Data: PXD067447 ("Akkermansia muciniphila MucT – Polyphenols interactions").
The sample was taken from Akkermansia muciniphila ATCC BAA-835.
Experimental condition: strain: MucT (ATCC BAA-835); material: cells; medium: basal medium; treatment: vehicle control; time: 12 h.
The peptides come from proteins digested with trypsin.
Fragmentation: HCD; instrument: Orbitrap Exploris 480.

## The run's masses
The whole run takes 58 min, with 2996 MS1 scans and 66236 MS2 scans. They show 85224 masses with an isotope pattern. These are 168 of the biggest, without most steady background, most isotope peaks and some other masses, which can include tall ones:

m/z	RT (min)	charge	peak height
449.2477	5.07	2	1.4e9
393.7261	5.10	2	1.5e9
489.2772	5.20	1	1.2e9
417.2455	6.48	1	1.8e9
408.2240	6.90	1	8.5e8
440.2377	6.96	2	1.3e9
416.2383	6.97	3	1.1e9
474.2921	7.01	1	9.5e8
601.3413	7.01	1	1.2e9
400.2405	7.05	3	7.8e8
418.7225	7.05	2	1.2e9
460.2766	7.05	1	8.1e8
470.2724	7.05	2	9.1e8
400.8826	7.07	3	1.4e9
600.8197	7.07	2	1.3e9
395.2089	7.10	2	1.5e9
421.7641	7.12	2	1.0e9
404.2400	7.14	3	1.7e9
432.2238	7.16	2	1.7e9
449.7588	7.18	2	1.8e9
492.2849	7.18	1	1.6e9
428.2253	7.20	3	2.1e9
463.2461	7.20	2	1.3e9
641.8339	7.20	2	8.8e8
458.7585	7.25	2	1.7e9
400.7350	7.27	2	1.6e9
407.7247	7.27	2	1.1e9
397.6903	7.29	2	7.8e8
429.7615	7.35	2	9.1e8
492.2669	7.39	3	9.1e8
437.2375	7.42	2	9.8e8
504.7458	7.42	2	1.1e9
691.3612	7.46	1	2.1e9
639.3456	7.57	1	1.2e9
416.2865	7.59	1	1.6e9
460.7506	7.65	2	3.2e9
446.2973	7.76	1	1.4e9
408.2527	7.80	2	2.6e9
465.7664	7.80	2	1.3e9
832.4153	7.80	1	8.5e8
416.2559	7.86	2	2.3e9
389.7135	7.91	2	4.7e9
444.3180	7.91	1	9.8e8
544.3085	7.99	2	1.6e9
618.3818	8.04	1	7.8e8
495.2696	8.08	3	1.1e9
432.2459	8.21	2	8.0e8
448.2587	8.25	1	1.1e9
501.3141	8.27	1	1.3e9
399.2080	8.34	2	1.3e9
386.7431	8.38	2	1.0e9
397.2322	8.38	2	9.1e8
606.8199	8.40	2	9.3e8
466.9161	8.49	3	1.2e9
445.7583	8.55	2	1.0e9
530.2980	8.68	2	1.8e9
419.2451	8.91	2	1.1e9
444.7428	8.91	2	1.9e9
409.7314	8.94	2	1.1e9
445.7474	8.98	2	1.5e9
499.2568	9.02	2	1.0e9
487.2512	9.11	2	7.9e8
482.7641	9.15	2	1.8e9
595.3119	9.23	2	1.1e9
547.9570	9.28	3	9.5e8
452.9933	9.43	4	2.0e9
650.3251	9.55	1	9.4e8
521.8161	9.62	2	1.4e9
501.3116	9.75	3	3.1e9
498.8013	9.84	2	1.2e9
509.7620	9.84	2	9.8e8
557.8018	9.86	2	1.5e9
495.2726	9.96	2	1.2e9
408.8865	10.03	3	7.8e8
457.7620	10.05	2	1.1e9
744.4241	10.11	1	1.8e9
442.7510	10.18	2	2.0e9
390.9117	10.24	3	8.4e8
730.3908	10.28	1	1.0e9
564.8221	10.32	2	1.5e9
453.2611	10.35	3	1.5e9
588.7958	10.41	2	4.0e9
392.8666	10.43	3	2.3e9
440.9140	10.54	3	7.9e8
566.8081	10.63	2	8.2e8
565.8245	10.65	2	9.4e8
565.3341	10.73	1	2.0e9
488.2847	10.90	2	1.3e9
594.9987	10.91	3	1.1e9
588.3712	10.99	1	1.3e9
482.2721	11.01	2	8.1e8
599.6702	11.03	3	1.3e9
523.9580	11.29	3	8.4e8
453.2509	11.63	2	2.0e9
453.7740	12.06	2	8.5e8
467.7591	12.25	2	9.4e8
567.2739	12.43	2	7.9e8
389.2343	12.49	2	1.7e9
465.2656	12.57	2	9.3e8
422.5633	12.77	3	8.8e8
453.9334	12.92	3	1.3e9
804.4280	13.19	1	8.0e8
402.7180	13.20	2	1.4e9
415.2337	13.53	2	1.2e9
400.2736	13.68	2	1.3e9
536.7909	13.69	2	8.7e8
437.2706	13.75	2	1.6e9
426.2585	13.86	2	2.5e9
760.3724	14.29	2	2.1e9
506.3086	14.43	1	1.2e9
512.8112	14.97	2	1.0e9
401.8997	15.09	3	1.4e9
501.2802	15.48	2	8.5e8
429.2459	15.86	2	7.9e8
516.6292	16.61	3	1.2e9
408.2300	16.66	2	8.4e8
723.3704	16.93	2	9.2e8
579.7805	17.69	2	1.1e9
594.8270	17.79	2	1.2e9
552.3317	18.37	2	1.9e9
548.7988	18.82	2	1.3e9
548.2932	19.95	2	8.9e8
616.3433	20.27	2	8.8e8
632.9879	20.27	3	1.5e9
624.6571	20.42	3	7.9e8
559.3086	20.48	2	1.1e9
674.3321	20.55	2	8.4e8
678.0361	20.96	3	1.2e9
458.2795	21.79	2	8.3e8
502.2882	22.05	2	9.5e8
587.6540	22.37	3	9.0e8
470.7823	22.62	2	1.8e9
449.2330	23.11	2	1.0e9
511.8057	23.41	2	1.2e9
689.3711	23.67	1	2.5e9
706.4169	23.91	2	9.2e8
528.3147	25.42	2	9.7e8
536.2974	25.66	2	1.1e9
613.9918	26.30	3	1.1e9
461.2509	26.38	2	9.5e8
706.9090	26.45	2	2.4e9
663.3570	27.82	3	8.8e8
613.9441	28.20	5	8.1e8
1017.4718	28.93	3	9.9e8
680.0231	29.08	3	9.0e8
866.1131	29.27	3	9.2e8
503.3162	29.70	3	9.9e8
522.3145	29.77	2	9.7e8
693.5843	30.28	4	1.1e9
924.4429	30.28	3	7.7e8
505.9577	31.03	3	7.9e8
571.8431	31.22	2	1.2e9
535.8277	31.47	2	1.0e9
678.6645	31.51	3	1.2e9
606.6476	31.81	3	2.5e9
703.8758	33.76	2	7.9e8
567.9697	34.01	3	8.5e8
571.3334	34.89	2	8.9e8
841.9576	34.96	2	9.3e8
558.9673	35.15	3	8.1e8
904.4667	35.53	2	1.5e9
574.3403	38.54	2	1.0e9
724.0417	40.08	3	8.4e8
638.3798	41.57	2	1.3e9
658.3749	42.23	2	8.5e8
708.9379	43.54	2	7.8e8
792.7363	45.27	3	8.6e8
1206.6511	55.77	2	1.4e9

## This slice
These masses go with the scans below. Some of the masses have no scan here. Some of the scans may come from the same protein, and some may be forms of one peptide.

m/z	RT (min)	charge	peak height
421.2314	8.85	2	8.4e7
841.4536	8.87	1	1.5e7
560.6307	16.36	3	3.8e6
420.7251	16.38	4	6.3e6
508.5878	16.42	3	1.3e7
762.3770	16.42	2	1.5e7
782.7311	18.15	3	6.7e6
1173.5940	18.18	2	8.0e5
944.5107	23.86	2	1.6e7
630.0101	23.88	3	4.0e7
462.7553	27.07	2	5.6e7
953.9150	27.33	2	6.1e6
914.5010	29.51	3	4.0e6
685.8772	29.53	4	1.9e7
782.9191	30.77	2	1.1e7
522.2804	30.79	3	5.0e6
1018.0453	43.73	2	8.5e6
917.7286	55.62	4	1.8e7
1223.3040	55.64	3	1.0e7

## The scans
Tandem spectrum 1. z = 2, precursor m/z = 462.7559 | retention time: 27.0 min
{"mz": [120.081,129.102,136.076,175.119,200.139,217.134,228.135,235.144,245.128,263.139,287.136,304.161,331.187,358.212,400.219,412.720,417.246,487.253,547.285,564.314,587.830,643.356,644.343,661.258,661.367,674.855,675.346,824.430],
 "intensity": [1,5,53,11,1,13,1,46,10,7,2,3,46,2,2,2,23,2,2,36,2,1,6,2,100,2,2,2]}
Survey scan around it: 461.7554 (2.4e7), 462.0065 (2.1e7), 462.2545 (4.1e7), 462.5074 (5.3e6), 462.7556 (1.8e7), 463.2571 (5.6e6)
Fragment matches: 175.119 (y1 +R), 304.161 (y2 +E), 417.246 (y3 +I), 564.314 (y4 +F), 661.367 (y5 +P), 331.187 (y5^2), 824.430 (y6 +Y), 412.720 (y6^2), 263.139 (b2 +VY), 287.136 (y2-NH3), 400.219 (y3-NH3), 547.285 (y4-NH3), 643.356 (y5-H2O), 644.343 (y5-NH3), 245.128 (b2-H2O), 235.144 (a2), 358.212 (int. PFI), 487.253 (int. PFIE), 120.081 (immonium F), 136.076 (immonium Y)
Suggested sequence: VYPFIER as its M+1 isotope
ID confidence: fairly confident
Source protein: Aminoglycoside phosphotransferase domain-containing protein (Amuc_0030, B2UL88)

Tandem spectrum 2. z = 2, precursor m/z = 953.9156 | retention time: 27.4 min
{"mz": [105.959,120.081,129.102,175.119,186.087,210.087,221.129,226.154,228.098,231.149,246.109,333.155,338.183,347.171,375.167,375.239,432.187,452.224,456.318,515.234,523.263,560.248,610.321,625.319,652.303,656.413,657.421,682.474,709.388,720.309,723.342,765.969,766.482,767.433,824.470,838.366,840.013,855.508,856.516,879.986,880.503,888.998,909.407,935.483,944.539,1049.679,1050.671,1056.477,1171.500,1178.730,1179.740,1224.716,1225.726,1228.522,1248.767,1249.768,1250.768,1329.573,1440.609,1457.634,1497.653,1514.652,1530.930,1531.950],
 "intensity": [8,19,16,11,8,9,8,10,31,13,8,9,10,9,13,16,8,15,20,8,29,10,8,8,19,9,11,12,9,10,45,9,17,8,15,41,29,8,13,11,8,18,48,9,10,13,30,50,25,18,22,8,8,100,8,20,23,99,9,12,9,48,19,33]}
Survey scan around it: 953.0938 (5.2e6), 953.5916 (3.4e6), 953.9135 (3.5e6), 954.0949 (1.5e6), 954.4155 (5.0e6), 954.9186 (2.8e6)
Fragment matches: 175.119 (y1 +R), 338.183 (y2 +Y), 452.224 (y3 +N), 523.263 (y4 +A), 652.303 (y5 +E), 723.342 (y6 +A), 838.366 (y7 +D), 909.407 (y8 +A), 1056.477 (y9 +F), 1171.500 (y10 +D), 1228.522 (y11 +G), 1329.573 (y12 +T), 1457.634 (y13 +Q), 1514.652 (y14 +G), 246.109 (b3 +GST), 1440.609 (y13-NH3), 720.309 (y13-H2O^2), 228.098 (b3-H2O), 375.167 (b4-H2O), 432.187 (b5-H2O), 560.248 (b6-H2O), 186.087 (int. GQ), 333.155 (int. FGQ), 120.081 (immonium F)
Suggested sequence: GSTFGQTGDFADAEANYR
ID confidence: confident
Source protein: Binding-protein-dependent transport systems inner membrane component (Amuc_1854, B2UN57)
Apparently also in the isolation window: KVFPAIAGAPALSPKPLVK (2+, m/z 952.59): 375.239 (b3), 456.318 (y4), 656.413 (b6), 855.508 (b9), 1049.679 (y10), 1248.767 (y13)

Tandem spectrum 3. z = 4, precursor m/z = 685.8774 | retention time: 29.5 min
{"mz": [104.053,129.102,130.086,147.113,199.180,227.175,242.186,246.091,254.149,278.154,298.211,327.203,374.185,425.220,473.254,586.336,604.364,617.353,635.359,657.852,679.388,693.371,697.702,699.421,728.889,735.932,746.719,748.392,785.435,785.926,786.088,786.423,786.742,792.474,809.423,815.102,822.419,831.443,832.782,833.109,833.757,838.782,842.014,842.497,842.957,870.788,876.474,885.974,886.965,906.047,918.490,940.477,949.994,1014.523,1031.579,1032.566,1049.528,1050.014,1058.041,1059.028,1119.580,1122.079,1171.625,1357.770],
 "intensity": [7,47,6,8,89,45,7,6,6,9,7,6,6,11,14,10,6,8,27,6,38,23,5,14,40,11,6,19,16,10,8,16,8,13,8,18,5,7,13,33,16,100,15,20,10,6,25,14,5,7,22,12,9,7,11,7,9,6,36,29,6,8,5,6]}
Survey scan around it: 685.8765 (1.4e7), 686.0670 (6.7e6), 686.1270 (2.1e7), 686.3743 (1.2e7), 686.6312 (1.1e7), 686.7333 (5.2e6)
Fragment matches: 147.113 (y1 +K), 278.154 (y2 +M), 425.220 (y3 +F), 635.359 (y5 +PI), 657.852 (y11^2), 693.371 (y12^2 +A), 728.889 (y13^2 +A), 785.435 (y14^2 +L), 885.974 (y16^2 +SN), 949.994 (y17^2 +Q), 1014.523 (y18^2 +E), 1058.041 (y19^2 +S), 1122.079 (y20^2 +K), 748.392 (y20^3), 786.088 (y21^3 +L), 815.102 (y22^3 +S), 838.782 (y23^3 +A), 876.474 (y24^3 +L), 227.175 (b2 +LL), 298.211 (b3 +A), 842.497 (b8), 1171.625 (b11 +QSN), 129.102 (y1-H2O), 130.086 (y1-NH3), 1049.528 (y19-NH3^2), 199.180 (a2), 242.186 (int. LK), 104.053 (immonium M), 786.423 (y21^3 M+1)
Suggested sequence: LLASLKSEQSNLAAETGRHVPIFMK
ID confidence: confident
Source protein: Dihydroorotate dehydrogenase (quinone) (pyrD, B2UNA2)
Apparently also in the isolation window: MNKVLIPTKLSDVAANTLK (3+, m/z 686.07): 246.091 (b2), 374.185 (b3), 473.254 (b4), 586.336 (b5), 699.421 (b6), 918.490 (y9), 1031.579 (y10), 1357.770 (y13)

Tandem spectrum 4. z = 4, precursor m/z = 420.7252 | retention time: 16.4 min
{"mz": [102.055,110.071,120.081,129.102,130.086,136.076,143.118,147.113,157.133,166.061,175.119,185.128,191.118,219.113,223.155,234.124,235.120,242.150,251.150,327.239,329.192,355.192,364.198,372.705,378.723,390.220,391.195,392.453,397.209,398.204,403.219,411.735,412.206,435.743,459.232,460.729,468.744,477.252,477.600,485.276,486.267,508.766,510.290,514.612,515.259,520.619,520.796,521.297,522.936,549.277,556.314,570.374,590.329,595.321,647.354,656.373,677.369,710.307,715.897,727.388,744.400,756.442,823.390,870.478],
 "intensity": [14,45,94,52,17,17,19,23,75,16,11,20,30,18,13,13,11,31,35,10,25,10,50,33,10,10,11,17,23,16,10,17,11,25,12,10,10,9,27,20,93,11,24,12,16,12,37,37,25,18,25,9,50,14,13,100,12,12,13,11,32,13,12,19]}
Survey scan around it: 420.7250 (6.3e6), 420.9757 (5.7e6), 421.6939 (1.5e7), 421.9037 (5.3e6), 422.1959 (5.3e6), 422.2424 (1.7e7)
Fragment matches: 147.113 (y1 +K), 397.209 (y3 +SY), 510.290 (y4 +I), 647.354 (y5 +H), 744.400 (y6 +P), 372.705 (y6^2), 477.252 (y12^3), 522.936 (y13^3 +H), 392.453 (y13^4), 251.150 (b2 +LH), 823.390 (b7), 412.206 (b7^2), 468.744 (b8^2 +L), 129.102 (y1-H2O), 130.086 (y1-NH3), 727.388 (y6-NH3), 364.198 (y6-NH3^2), 508.766 (b9-NH3^2), 223.155 (a2), 102.055 (immonium E), 110.071 (immonium H), 136.076 (immonium Y)
Suggested sequence: LHKDEEALPHISYK
ID confidence: confident
Source protein: Binding-protein-dependent transport systems inner membrane component (Amuc_1854, B2UN57)

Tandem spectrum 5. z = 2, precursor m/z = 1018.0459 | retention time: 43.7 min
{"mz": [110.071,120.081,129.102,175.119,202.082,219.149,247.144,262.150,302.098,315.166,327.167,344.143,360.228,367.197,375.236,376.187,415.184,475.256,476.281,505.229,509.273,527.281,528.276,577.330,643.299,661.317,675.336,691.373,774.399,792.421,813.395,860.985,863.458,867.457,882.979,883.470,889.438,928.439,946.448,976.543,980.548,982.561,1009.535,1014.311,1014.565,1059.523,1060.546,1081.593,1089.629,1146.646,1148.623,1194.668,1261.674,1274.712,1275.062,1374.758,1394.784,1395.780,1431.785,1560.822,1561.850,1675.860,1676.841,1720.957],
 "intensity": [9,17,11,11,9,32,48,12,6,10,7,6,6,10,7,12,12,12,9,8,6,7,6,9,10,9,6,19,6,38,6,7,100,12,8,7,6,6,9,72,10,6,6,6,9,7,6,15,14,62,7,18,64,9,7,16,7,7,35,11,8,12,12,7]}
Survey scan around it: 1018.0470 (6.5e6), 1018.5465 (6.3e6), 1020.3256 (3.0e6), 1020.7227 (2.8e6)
Fragment matches: 175.119 (y1 +R), 262.150 (y2 +S), 375.236 (y3 +L), 476.281 (y4 +T), 577.330 (y5 +T), 691.373 (y6 +N), 792.421 (y7 +T), 863.458 (y8 +A), 976.543 (y9 +I), 1089.629 (y10 +L), 1146.646 (y11 +G), 1261.674 (y12 +D), 1374.758 (y13 +L), 1431.785 (y14 +G), 1560.822 (y15 +E), 1675.860 (y16 +D), 247.144 (b2 +VF), 360.228 (b3 +L), 475.256 (b4 +D), 661.317 (b6 +EG), 774.399 (b7 +L), 889.438 (b8 +D), 946.448 (b9 +G), 928.439 (b9-H2O), 219.149 (a2), 1009.535 (parent-NH3^2), 302.098 (int. DEG), 376.187 (int. FLD), 415.184 (int. LDEG), 505.229 (int. FLDE), 120.081 (immonium F)
Suggested sequence: VFLDEGLDGLIATNTTLSR
ID confidence: fairly confident
Source protein: Dihydroorotate dehydrogenase (quinone) (pyrD, B2UNA2)
Apparently also in the isolation window: NSLPTQSILTITSNVVYGK (2+, m/z 1018.05): 202.082 (b2), 315.166 (b3), 367.197 (y3), 867.457 (y8), 980.548 (y9), 1081.593 (y10), 1194.668 (y11), 1394.784 (y13), 1720.957 (y16)

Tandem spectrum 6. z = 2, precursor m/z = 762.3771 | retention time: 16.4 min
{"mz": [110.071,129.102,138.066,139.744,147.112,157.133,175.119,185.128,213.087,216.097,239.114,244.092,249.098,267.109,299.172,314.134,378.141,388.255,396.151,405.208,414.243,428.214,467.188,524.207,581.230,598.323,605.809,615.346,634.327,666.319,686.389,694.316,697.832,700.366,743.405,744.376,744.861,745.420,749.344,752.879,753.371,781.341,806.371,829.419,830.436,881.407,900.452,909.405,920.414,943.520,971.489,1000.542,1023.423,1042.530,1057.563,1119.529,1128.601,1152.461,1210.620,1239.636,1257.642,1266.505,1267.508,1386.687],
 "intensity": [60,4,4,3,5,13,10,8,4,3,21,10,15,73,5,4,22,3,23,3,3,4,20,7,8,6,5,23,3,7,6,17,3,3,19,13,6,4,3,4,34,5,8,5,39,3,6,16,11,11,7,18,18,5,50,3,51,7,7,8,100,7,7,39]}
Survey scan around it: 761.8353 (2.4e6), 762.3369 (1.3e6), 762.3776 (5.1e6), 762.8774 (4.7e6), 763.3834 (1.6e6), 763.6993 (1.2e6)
Fragment matches: 175.119 (y1 +R), 405.208 (y3 +TE), 615.346 (y5 +PL), 686.389 (y6 +A), 743.405 (y7 +G), 830.436 (y8 +S), 943.520 (y9 +L), 1000.542 (y10 +G), 1057.563 (y11 +G), 1128.601 (y12 +A), 1257.642 (y13 +E), 1386.687 (y14 +E), 267.109 (b2 +HE), 396.151 (b3 +E), 467.188 (b4 +A), 524.207 (b5 +G), 581.230 (b6 +G), 694.316 (b7 +L), 781.341 (b8 +S), 909.405 (b10 +GA), 598.323 (y5-NH3), 1239.636 (y13-H2O), 249.098 (b2-H2O), 378.141 (b3-H2O), 666.319 (b14-H2O^2), 239.114 (a2), 881.407 (a10), 753.371 (parent-H2O^2), 216.097 (int. SGA), 299.172 (int. AGGL), 110.071 (immonium H)
Suggested sequence: HEEAGGLSGAPLTER
ID confidence: confident
Source protein: Dihydroorotate dehydrogenase (quinone) (pyrD, B2UNA2)

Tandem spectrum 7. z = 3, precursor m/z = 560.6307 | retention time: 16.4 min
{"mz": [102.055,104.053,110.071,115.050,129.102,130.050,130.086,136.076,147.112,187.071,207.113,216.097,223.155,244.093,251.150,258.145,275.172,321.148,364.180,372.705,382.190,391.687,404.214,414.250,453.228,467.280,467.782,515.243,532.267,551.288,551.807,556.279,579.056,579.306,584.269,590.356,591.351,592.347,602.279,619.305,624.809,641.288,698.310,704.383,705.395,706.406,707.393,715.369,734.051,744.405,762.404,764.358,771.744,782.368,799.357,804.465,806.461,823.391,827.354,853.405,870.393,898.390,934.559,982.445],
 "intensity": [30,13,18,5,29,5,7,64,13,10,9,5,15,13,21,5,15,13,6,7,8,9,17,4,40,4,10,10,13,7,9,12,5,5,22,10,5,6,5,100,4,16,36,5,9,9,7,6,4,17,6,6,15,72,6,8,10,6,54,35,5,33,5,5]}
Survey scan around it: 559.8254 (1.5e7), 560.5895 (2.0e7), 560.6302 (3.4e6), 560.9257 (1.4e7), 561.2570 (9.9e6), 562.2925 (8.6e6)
Same neutral mass as scan 4, at another charge and at about the same time. Recurring here: scan 4's b2, b7, y1, y6 and y6^2.
Fragment matches: 147.112 (y1 +K), 744.405 (y6), 372.705 (y6^2), 715.369 (y12^2), 251.150 (b2 +LH), 823.391 (b7), 129.102 (y1-H2O), 130.086 (y1-NH3), 223.155 (a2), 102.055 (immonium E), 110.071 (immonium H), 136.076 (immonium Y)
Suggested sequence: LHKDEEALPHISYK
ID confidence: fairly confident
Source protein: Binding-protein-dependent transport systems inner membrane component (Amuc_1854, B2UN57)
Apparently also in the isolation window: HIMAMGGEAYSQEGAK (3+, m/z 560.59): 275.172 (y3), 382.190 (b3), 404.214 (y4), 453.228 (b4), 584.269 (b5), 619.305 (y6), 641.288 (b6), 698.310 (b7), 782.368 (y7), 827.354 (b8), 853.405 (y8), 898.390 (b9), 982.445 (y9)

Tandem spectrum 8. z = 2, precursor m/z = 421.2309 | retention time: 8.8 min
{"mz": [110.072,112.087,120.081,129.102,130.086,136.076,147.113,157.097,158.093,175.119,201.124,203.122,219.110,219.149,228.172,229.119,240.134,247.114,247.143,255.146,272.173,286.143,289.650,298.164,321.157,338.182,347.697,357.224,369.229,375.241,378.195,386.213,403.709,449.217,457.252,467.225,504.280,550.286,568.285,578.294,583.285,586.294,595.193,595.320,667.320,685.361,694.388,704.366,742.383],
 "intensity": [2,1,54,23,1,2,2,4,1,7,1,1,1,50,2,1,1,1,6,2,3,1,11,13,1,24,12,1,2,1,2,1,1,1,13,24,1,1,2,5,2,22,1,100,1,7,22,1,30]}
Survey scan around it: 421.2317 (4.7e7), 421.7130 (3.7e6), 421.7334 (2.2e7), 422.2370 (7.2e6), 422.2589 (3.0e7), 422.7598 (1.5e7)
Fragment matches: 175.119 (y1 +R), 272.173 (y2 +P), 386.213 (y3 +N), 457.252 (y4 +A), 586.294 (y5 +E), 685.361 (y6 +V), 742.383 (y7 +G), 157.097 (b2 +VG), 158.093 (y1-NH3), 255.146 (y2-NH3), 568.285 (y5-H2O), 129.102 (a2), 228.172 (a3), 112.087 (immonium R-NH3)
Suggested sequence: VGVEANPR
ID confidence: confident
Source protein: Dihydroorotate dehydrogenase (quinone) (pyrD, B2UNA2)

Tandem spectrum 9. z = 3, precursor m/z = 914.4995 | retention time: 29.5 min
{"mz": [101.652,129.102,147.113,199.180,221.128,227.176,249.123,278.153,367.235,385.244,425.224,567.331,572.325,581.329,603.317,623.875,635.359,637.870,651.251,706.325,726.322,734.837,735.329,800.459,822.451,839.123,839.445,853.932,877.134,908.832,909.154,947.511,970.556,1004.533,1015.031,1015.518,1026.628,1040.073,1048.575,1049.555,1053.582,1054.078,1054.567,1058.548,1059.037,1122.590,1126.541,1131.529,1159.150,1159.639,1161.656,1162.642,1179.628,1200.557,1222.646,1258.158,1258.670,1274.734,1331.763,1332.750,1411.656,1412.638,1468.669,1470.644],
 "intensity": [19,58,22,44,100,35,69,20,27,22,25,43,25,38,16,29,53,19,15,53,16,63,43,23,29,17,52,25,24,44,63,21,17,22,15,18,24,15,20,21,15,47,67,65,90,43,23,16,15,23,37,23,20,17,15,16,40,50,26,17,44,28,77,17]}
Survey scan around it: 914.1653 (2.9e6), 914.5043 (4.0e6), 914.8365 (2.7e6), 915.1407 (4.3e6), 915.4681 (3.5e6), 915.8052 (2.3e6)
Relative to scan 3, the neutral mass is about 1.00 Da heavier. Recurring here: scan 3's b2, y1, y2, y3 and y5. Moved by the same mass, divided by the ion's charge: that scan's y18^2 to 1015.031, y19^2 to 1058.548, y20^2 to 1122.590.
Fragment matches: 147.113 (y1 +K), 278.153 (y2 +M), 425.224 (y3 +F), 635.359 (y5 +PI), 1015.031 (y18^2), 1058.548 (y19^2 +S), 1122.590 (y20^2 +K), 1222.646 (y22^2 +SL), 1258.158 (y23^2 +A), 227.176 (b2 +LL), 385.244 (b4 +AS), 970.556 (b9), 1004.533 (b19^2), 1054.078 (b20^2 +V), 1159.150 (b22^2 +PI), 129.102 (y1-H2O), 367.235 (b4-H2O), 199.180 (a2), 908.832 (parent-NH3^3), 1258.670 (y23^2 M+1)
Suggested sequence: LLASLKSEQSN(deam)LAAETGRHVPIFMK
ID confidence: leaning
Competing matches: LLASLKSEQ(deam)SNLAAETGRHVPIFMK [doubtful]
The site of the modification is ambiguous.
Source protein: Dihydroorotate dehydrogenase (quinone) (pyrD, B2UNA2), if the peptide is right

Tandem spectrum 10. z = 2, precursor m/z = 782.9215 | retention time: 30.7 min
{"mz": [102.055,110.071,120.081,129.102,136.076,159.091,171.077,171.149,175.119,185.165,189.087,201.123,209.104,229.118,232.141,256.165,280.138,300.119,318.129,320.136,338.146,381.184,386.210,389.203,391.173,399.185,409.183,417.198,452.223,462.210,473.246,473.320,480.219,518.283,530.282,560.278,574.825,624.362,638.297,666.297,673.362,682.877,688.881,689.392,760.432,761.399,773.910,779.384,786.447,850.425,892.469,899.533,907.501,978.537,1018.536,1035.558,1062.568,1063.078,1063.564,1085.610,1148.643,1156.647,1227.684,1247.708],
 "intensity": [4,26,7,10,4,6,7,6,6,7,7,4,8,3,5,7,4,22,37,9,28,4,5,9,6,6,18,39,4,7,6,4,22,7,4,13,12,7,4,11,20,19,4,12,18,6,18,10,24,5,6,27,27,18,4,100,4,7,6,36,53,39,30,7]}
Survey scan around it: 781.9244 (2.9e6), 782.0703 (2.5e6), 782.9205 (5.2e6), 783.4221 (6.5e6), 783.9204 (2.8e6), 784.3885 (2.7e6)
Fragment matches: 175.119 (y1 +R), 232.141 (y2 +G), 473.320 (y4 +LK), 689.392 (y6 +SE), 760.432 (y7 +A), 907.501 (y8 +F), 978.537 (y9 +A), 1035.558 (y10 +G), 518.283 (y10^2), 1148.643 (y11 +I), 574.825 (y11^2), 1247.708 (y12 +V), 624.362 (y12^2), 688.881 (y13^2 +E), 189.087 (b2 +ST), 318.129 (b3 +E), 417.198 (b4 +V), 530.282 (b5 +I), 1018.536 (y10-NH3), 171.077 (b2-H2O), 300.119 (b3-H2O), 399.185 (b4-H2O), 389.203 (a4), 773.910 (parent-H2O^2), 201.123 (int. EV-CO), 229.118 (int. EV), 102.055 (immonium E), 120.081 (immonium F)
Suggested sequence: STEVIGAFASELKGR
ID confidence: confident
Source protein: Dihydroorotate dehydrogenase (quinone) (pyrD, B2UNA2)

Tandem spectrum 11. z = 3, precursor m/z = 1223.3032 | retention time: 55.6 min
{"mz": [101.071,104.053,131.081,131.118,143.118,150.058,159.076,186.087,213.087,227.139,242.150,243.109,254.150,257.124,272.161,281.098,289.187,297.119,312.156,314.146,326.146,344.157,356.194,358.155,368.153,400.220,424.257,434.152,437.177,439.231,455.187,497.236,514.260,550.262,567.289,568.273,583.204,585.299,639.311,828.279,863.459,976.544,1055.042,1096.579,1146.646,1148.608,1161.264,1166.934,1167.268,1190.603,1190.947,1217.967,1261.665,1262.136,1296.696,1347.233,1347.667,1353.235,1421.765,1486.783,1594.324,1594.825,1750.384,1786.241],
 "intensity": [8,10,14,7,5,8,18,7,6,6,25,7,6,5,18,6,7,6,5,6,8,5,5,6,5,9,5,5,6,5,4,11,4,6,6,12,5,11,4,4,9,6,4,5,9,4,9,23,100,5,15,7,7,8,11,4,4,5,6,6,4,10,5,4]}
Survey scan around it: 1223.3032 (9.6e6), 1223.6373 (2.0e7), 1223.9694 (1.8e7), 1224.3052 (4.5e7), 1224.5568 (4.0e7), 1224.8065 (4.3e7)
Against scan 5, the neutral mass is about 1632.81 Da heavier. Recurring here: scan 5's y8, y9, y11 and y12.
Fragment matches: 863.459 (y8), 976.544 (y9 +I), 1146.646 (y11 +GL), 1261.665 (y12 +D), 639.311 (b12^2), 143.118 (a2)
Suggested sequence: VAPDVTDEHIAELSRVFLDEGLDGLIATNTTLSR
ID confidence: tentative
Source protein: Dihydroorotate dehydrogenase (quinone) (pyrD, B2UNA2), if the peptide is right

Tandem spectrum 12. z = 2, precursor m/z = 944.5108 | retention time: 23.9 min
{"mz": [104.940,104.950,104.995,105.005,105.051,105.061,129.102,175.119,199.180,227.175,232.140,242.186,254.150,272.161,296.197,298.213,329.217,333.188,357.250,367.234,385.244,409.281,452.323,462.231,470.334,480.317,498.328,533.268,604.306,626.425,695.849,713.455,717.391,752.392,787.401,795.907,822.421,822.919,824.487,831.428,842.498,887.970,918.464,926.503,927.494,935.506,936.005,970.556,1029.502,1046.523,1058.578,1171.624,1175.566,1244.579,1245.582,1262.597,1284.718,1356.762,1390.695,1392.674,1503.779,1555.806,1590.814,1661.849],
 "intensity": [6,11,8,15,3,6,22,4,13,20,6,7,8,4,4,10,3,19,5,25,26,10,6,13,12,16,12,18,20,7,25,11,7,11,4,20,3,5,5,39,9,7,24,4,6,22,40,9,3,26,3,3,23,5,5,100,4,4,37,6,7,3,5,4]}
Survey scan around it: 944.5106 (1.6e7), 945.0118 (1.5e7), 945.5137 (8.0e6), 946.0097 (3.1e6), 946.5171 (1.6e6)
Against scan 3, this peptide measures about 852.47 Da lighter. Shared peaks include scan 3's b2, b3, b8 and b11. Shifted by that mass, divided by the ion's charge: scan 3's y20^2 to 695.849 (y13^2 here).
Fragment matches: 175.119 (y1 +R), 232.140 (y2 +G), 333.188 (y3 +T), 462.231 (y4 +E), 533.268 (y5 +A), 604.306 (y6 +A), 717.391 (y7 +L), 831.428 (y8 +N), 918.464 (y9 +S), 1046.523 (y10 +Q), 1175.566 (y11 +E), 1262.597 (y12 +S), 1390.695 (y13 +K), 695.849 (y13^2), 1503.779 (y14 +L), 752.392 (y14^2), 1590.814 (y15 +S), 795.907 (y15^2), 1661.849 (y16 +A), 887.970 (y17^2 +L), 227.175 (b2 +LL), 298.213 (b3 +A), 385.244 (b4 +S), 498.328 (b5 +L), 626.425 (b6 +K), 713.455 (b7 +S), 842.498 (b8 +E), 970.556 (b9 +Q), 1171.624 (b11 +SN), 1284.718 (b12 +L), 1029.502 (y10-NH3), 1244.579 (y12-H2O), 1245.582 (y12-NH3), 787.401 (y15-NH3^2), 822.421 (y16-H2O^2), 822.919 (y16-NH3^2), 367.234 (b4-H2O), 480.317 (b5-H2O), 824.487 (b8-H2O), 199.180 (a2), 357.250 (a4), 470.334 (a5), 935.506 (parent-H2O^2), 936.005 (parent-NH3^2), 242.186 (int. LK), 254.150 (int. LAS-H2O), 272.161 (int. LAS), 329.217 (int. SLK)
Suggested sequence: LLASLKSEQSNLAAETGR
ID confidence: confident
Source protein: Dihydroorotate dehydrogenase (quinone) (pyrD, B2UNA2)

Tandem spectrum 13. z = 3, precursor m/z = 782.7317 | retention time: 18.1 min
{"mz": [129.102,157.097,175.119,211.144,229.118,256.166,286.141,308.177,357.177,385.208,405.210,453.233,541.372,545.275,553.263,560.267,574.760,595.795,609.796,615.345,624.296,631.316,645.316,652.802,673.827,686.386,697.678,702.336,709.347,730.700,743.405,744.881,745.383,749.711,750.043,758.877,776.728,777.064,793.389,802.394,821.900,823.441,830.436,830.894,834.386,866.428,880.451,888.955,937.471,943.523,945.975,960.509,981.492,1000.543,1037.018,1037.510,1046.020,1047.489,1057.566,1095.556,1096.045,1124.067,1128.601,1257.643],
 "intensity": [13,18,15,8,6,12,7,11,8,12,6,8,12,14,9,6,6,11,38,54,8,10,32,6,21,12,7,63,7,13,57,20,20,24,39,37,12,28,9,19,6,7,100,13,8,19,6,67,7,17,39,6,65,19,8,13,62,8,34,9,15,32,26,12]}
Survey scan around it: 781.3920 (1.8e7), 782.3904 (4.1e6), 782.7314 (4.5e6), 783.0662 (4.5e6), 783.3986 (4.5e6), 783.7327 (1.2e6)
Relative to scan 6, this peptide measures about 822.43 Da heavier. Recurring here: that scan's y6, y7, y8, y9, y10, y11, y12 and y13.
Fragment matches: 175.119 (y1 +R), 405.210 (y3 +TE), 615.345 (y5 +PL), 308.177 (y5^2), 686.386 (y6 +A), 743.405 (y7 +G), 830.436 (y8 +S), 943.523 (y9 +L), 1000.543 (y10 +G), 1057.566 (y11 +G), 1128.601 (y12 +A), 1257.643 (y13 +E), 888.955 (y17^2), 945.975 (y18^2 +N), 981.492 (y19^2 +A), 1046.020 (y20^2 +E), 697.678 (y20^3), 1095.556 (y21^2 +V), 730.700 (y21^3), 1124.067 (y22^2 +G), 749.711 (y22^3), 157.097 (b2 +VG), 256.166 (b3 +V), 385.208 (b4 +E), 823.441 (b8), 960.509 (b9 +H), 545.275 (b10^2 +E), 609.796 (b11^2 +E), 645.316 (b12^2 +A), 673.827 (b13^2 +G), 702.336 (b14^2 +G), 758.877 (b15^2 +L), 802.394 (b16^2 +S), 866.428 (b18^2 +GA), 937.471 (y18-NH3^2), 1037.018 (y20-H2O^2), 1037.510 (y20-NH3^2), 553.263 (b6-NH3), 793.389 (b16-H2O^2), 821.900 (b17-H2O^2), 129.102 (a2), 776.728 (parent-H2O^3), 777.064 (parent-NH3^3), 211.144 (int. PL), 229.118 (int. VE), 286.141 (int. GVE), 357.177 (int. GVEA), 750.043 (y22^3 M+1)
Suggested sequence: VGVEANPRHEEAGGLSGAPLTER
ID confidence: confident
Source protein: Dihydroorotate dehydrogenase (quinone) (pyrD, B2UNA2)

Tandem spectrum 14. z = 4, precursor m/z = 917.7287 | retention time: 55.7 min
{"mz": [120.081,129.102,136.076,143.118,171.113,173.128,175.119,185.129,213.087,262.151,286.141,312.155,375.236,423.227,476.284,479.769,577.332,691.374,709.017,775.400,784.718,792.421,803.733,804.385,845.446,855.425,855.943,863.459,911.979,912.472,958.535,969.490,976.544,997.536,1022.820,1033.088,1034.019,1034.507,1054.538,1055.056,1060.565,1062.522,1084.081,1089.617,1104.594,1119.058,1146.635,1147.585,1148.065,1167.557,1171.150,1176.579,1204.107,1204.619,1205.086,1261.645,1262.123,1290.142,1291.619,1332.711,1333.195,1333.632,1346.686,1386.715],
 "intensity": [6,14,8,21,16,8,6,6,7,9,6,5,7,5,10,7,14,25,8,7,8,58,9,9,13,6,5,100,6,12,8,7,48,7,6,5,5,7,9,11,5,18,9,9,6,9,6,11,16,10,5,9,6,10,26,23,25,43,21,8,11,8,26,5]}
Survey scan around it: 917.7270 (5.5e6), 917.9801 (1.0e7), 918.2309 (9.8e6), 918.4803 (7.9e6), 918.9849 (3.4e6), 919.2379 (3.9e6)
Against scan 5, the neutral mass is about 1632.81 Da heavier. Recurring here: that scan's y2, y3, y4, y5, y6, y7, y8 and y9.
Fragment matches: 175.119 (y1 +R), 262.151 (y2 +S), 375.236 (y3 +L), 476.284 (y4 +T), 577.332 (y5 +T), 691.374 (y6 +N), 792.421 (y7 +T), 863.459 (y8 +A), 976.544 (y9 +I), 171.113 (b2 +VA), 1054.538 (b19^2), 1119.058 (b20^2 +E), 1204.107 (b22^2 +GL), 1290.142 (b24^2 +DG), 1346.686 (b25^2 +L), 775.400 (y7-NH3), 845.446 (y8-H2O), 423.227 (y8-H2O^2), 958.535 (y9-H2O), 479.769 (y9-H2O^2), 143.118 (a2), 185.129 (int. IA), 213.087 (int. PD), 286.141 (int. GLD), 312.155 (int. PDV), 120.081 (immonium F), 1204.619 (b22^2 M+1)
Suggested sequence: VAPDVTDEHIAELSRVFLDEGLDGLIATNTTLSR
ID confidence: fairly confident
Source protein: Dihydroorotate dehydrogenase (quinone) (pyrD, B2UNA2)

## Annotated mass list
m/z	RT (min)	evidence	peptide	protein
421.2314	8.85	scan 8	VGVEANPR	pyrD
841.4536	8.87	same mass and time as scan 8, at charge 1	VGVEANPR	pyrD
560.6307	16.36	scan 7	LHKDEEALPHISYK	Binding-protein-dependent transport systems inner membrane component (B2UN57)
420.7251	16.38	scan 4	LHKDEEALPHISYK	Binding-protein-dependent transport systems inner membrane component (B2UN57)
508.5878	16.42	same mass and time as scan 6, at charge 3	HEEAGGLSGAPLTER	pyrD
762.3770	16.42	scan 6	HEEAGGLSGAPLTER	pyrD
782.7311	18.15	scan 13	VGVEANPRHEEAGGLSGAPLTER	pyrD
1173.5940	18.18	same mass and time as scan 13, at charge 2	VGVEANPRHEEAGGLSGAPLTER	pyrD
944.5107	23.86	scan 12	LLASLKSEQSNLAAETGR	pyrD
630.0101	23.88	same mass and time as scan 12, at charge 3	LLASLKSEQSNLAAETGR	pyrD
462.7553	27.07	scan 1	VYPFIER as its M+1 isotope	Aminoglycoside phosphotransferase domain-containing protein (B2UL88)
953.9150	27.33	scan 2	GSTFGQTGDFADAEANYR	Binding-protein-dependent transport systems inner membrane component (B2UN57)
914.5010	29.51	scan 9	LLASLKSEQSN(deam)LAAETGRHVPIFMK (uncertain)	pyrD, if the peptide is right
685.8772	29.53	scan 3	LLASLKSEQSNLAAETGRHVPIFMK	pyrD
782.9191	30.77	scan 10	STEVIGAFASELKGR	pyrD
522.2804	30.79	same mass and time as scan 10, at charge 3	STEVIGAFASELKGR	pyrD
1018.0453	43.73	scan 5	VFLDEGLDGLIATNTTLSR	pyrD
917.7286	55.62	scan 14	VAPDVTDEHIAELSRVFLDEGLDGLIATNTTLSR	pyrD
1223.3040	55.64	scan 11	VAPDVTDEHIAELSRVFLDEGLDGLIATNTTLSR (uncertain)	pyrD, if the peptide is right

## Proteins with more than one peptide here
- Scans 2, 4 and 7: 2 peptides of Binding-protein-dependent transport systems inner membrane component (Amuc_1854, B2UN57). These scans cover residues 152-169 and 228-241 of its 535 residues.
- Scans 3, 5, 6, 8, 10, 12, 13 and 14: 8 peptides of Dihydroorotate dehydrogenase (quinone) (pyrD, B2UNA2). These scans cover residues 197-293 of its 348 residues. Scans 9 and 11 may belong here too.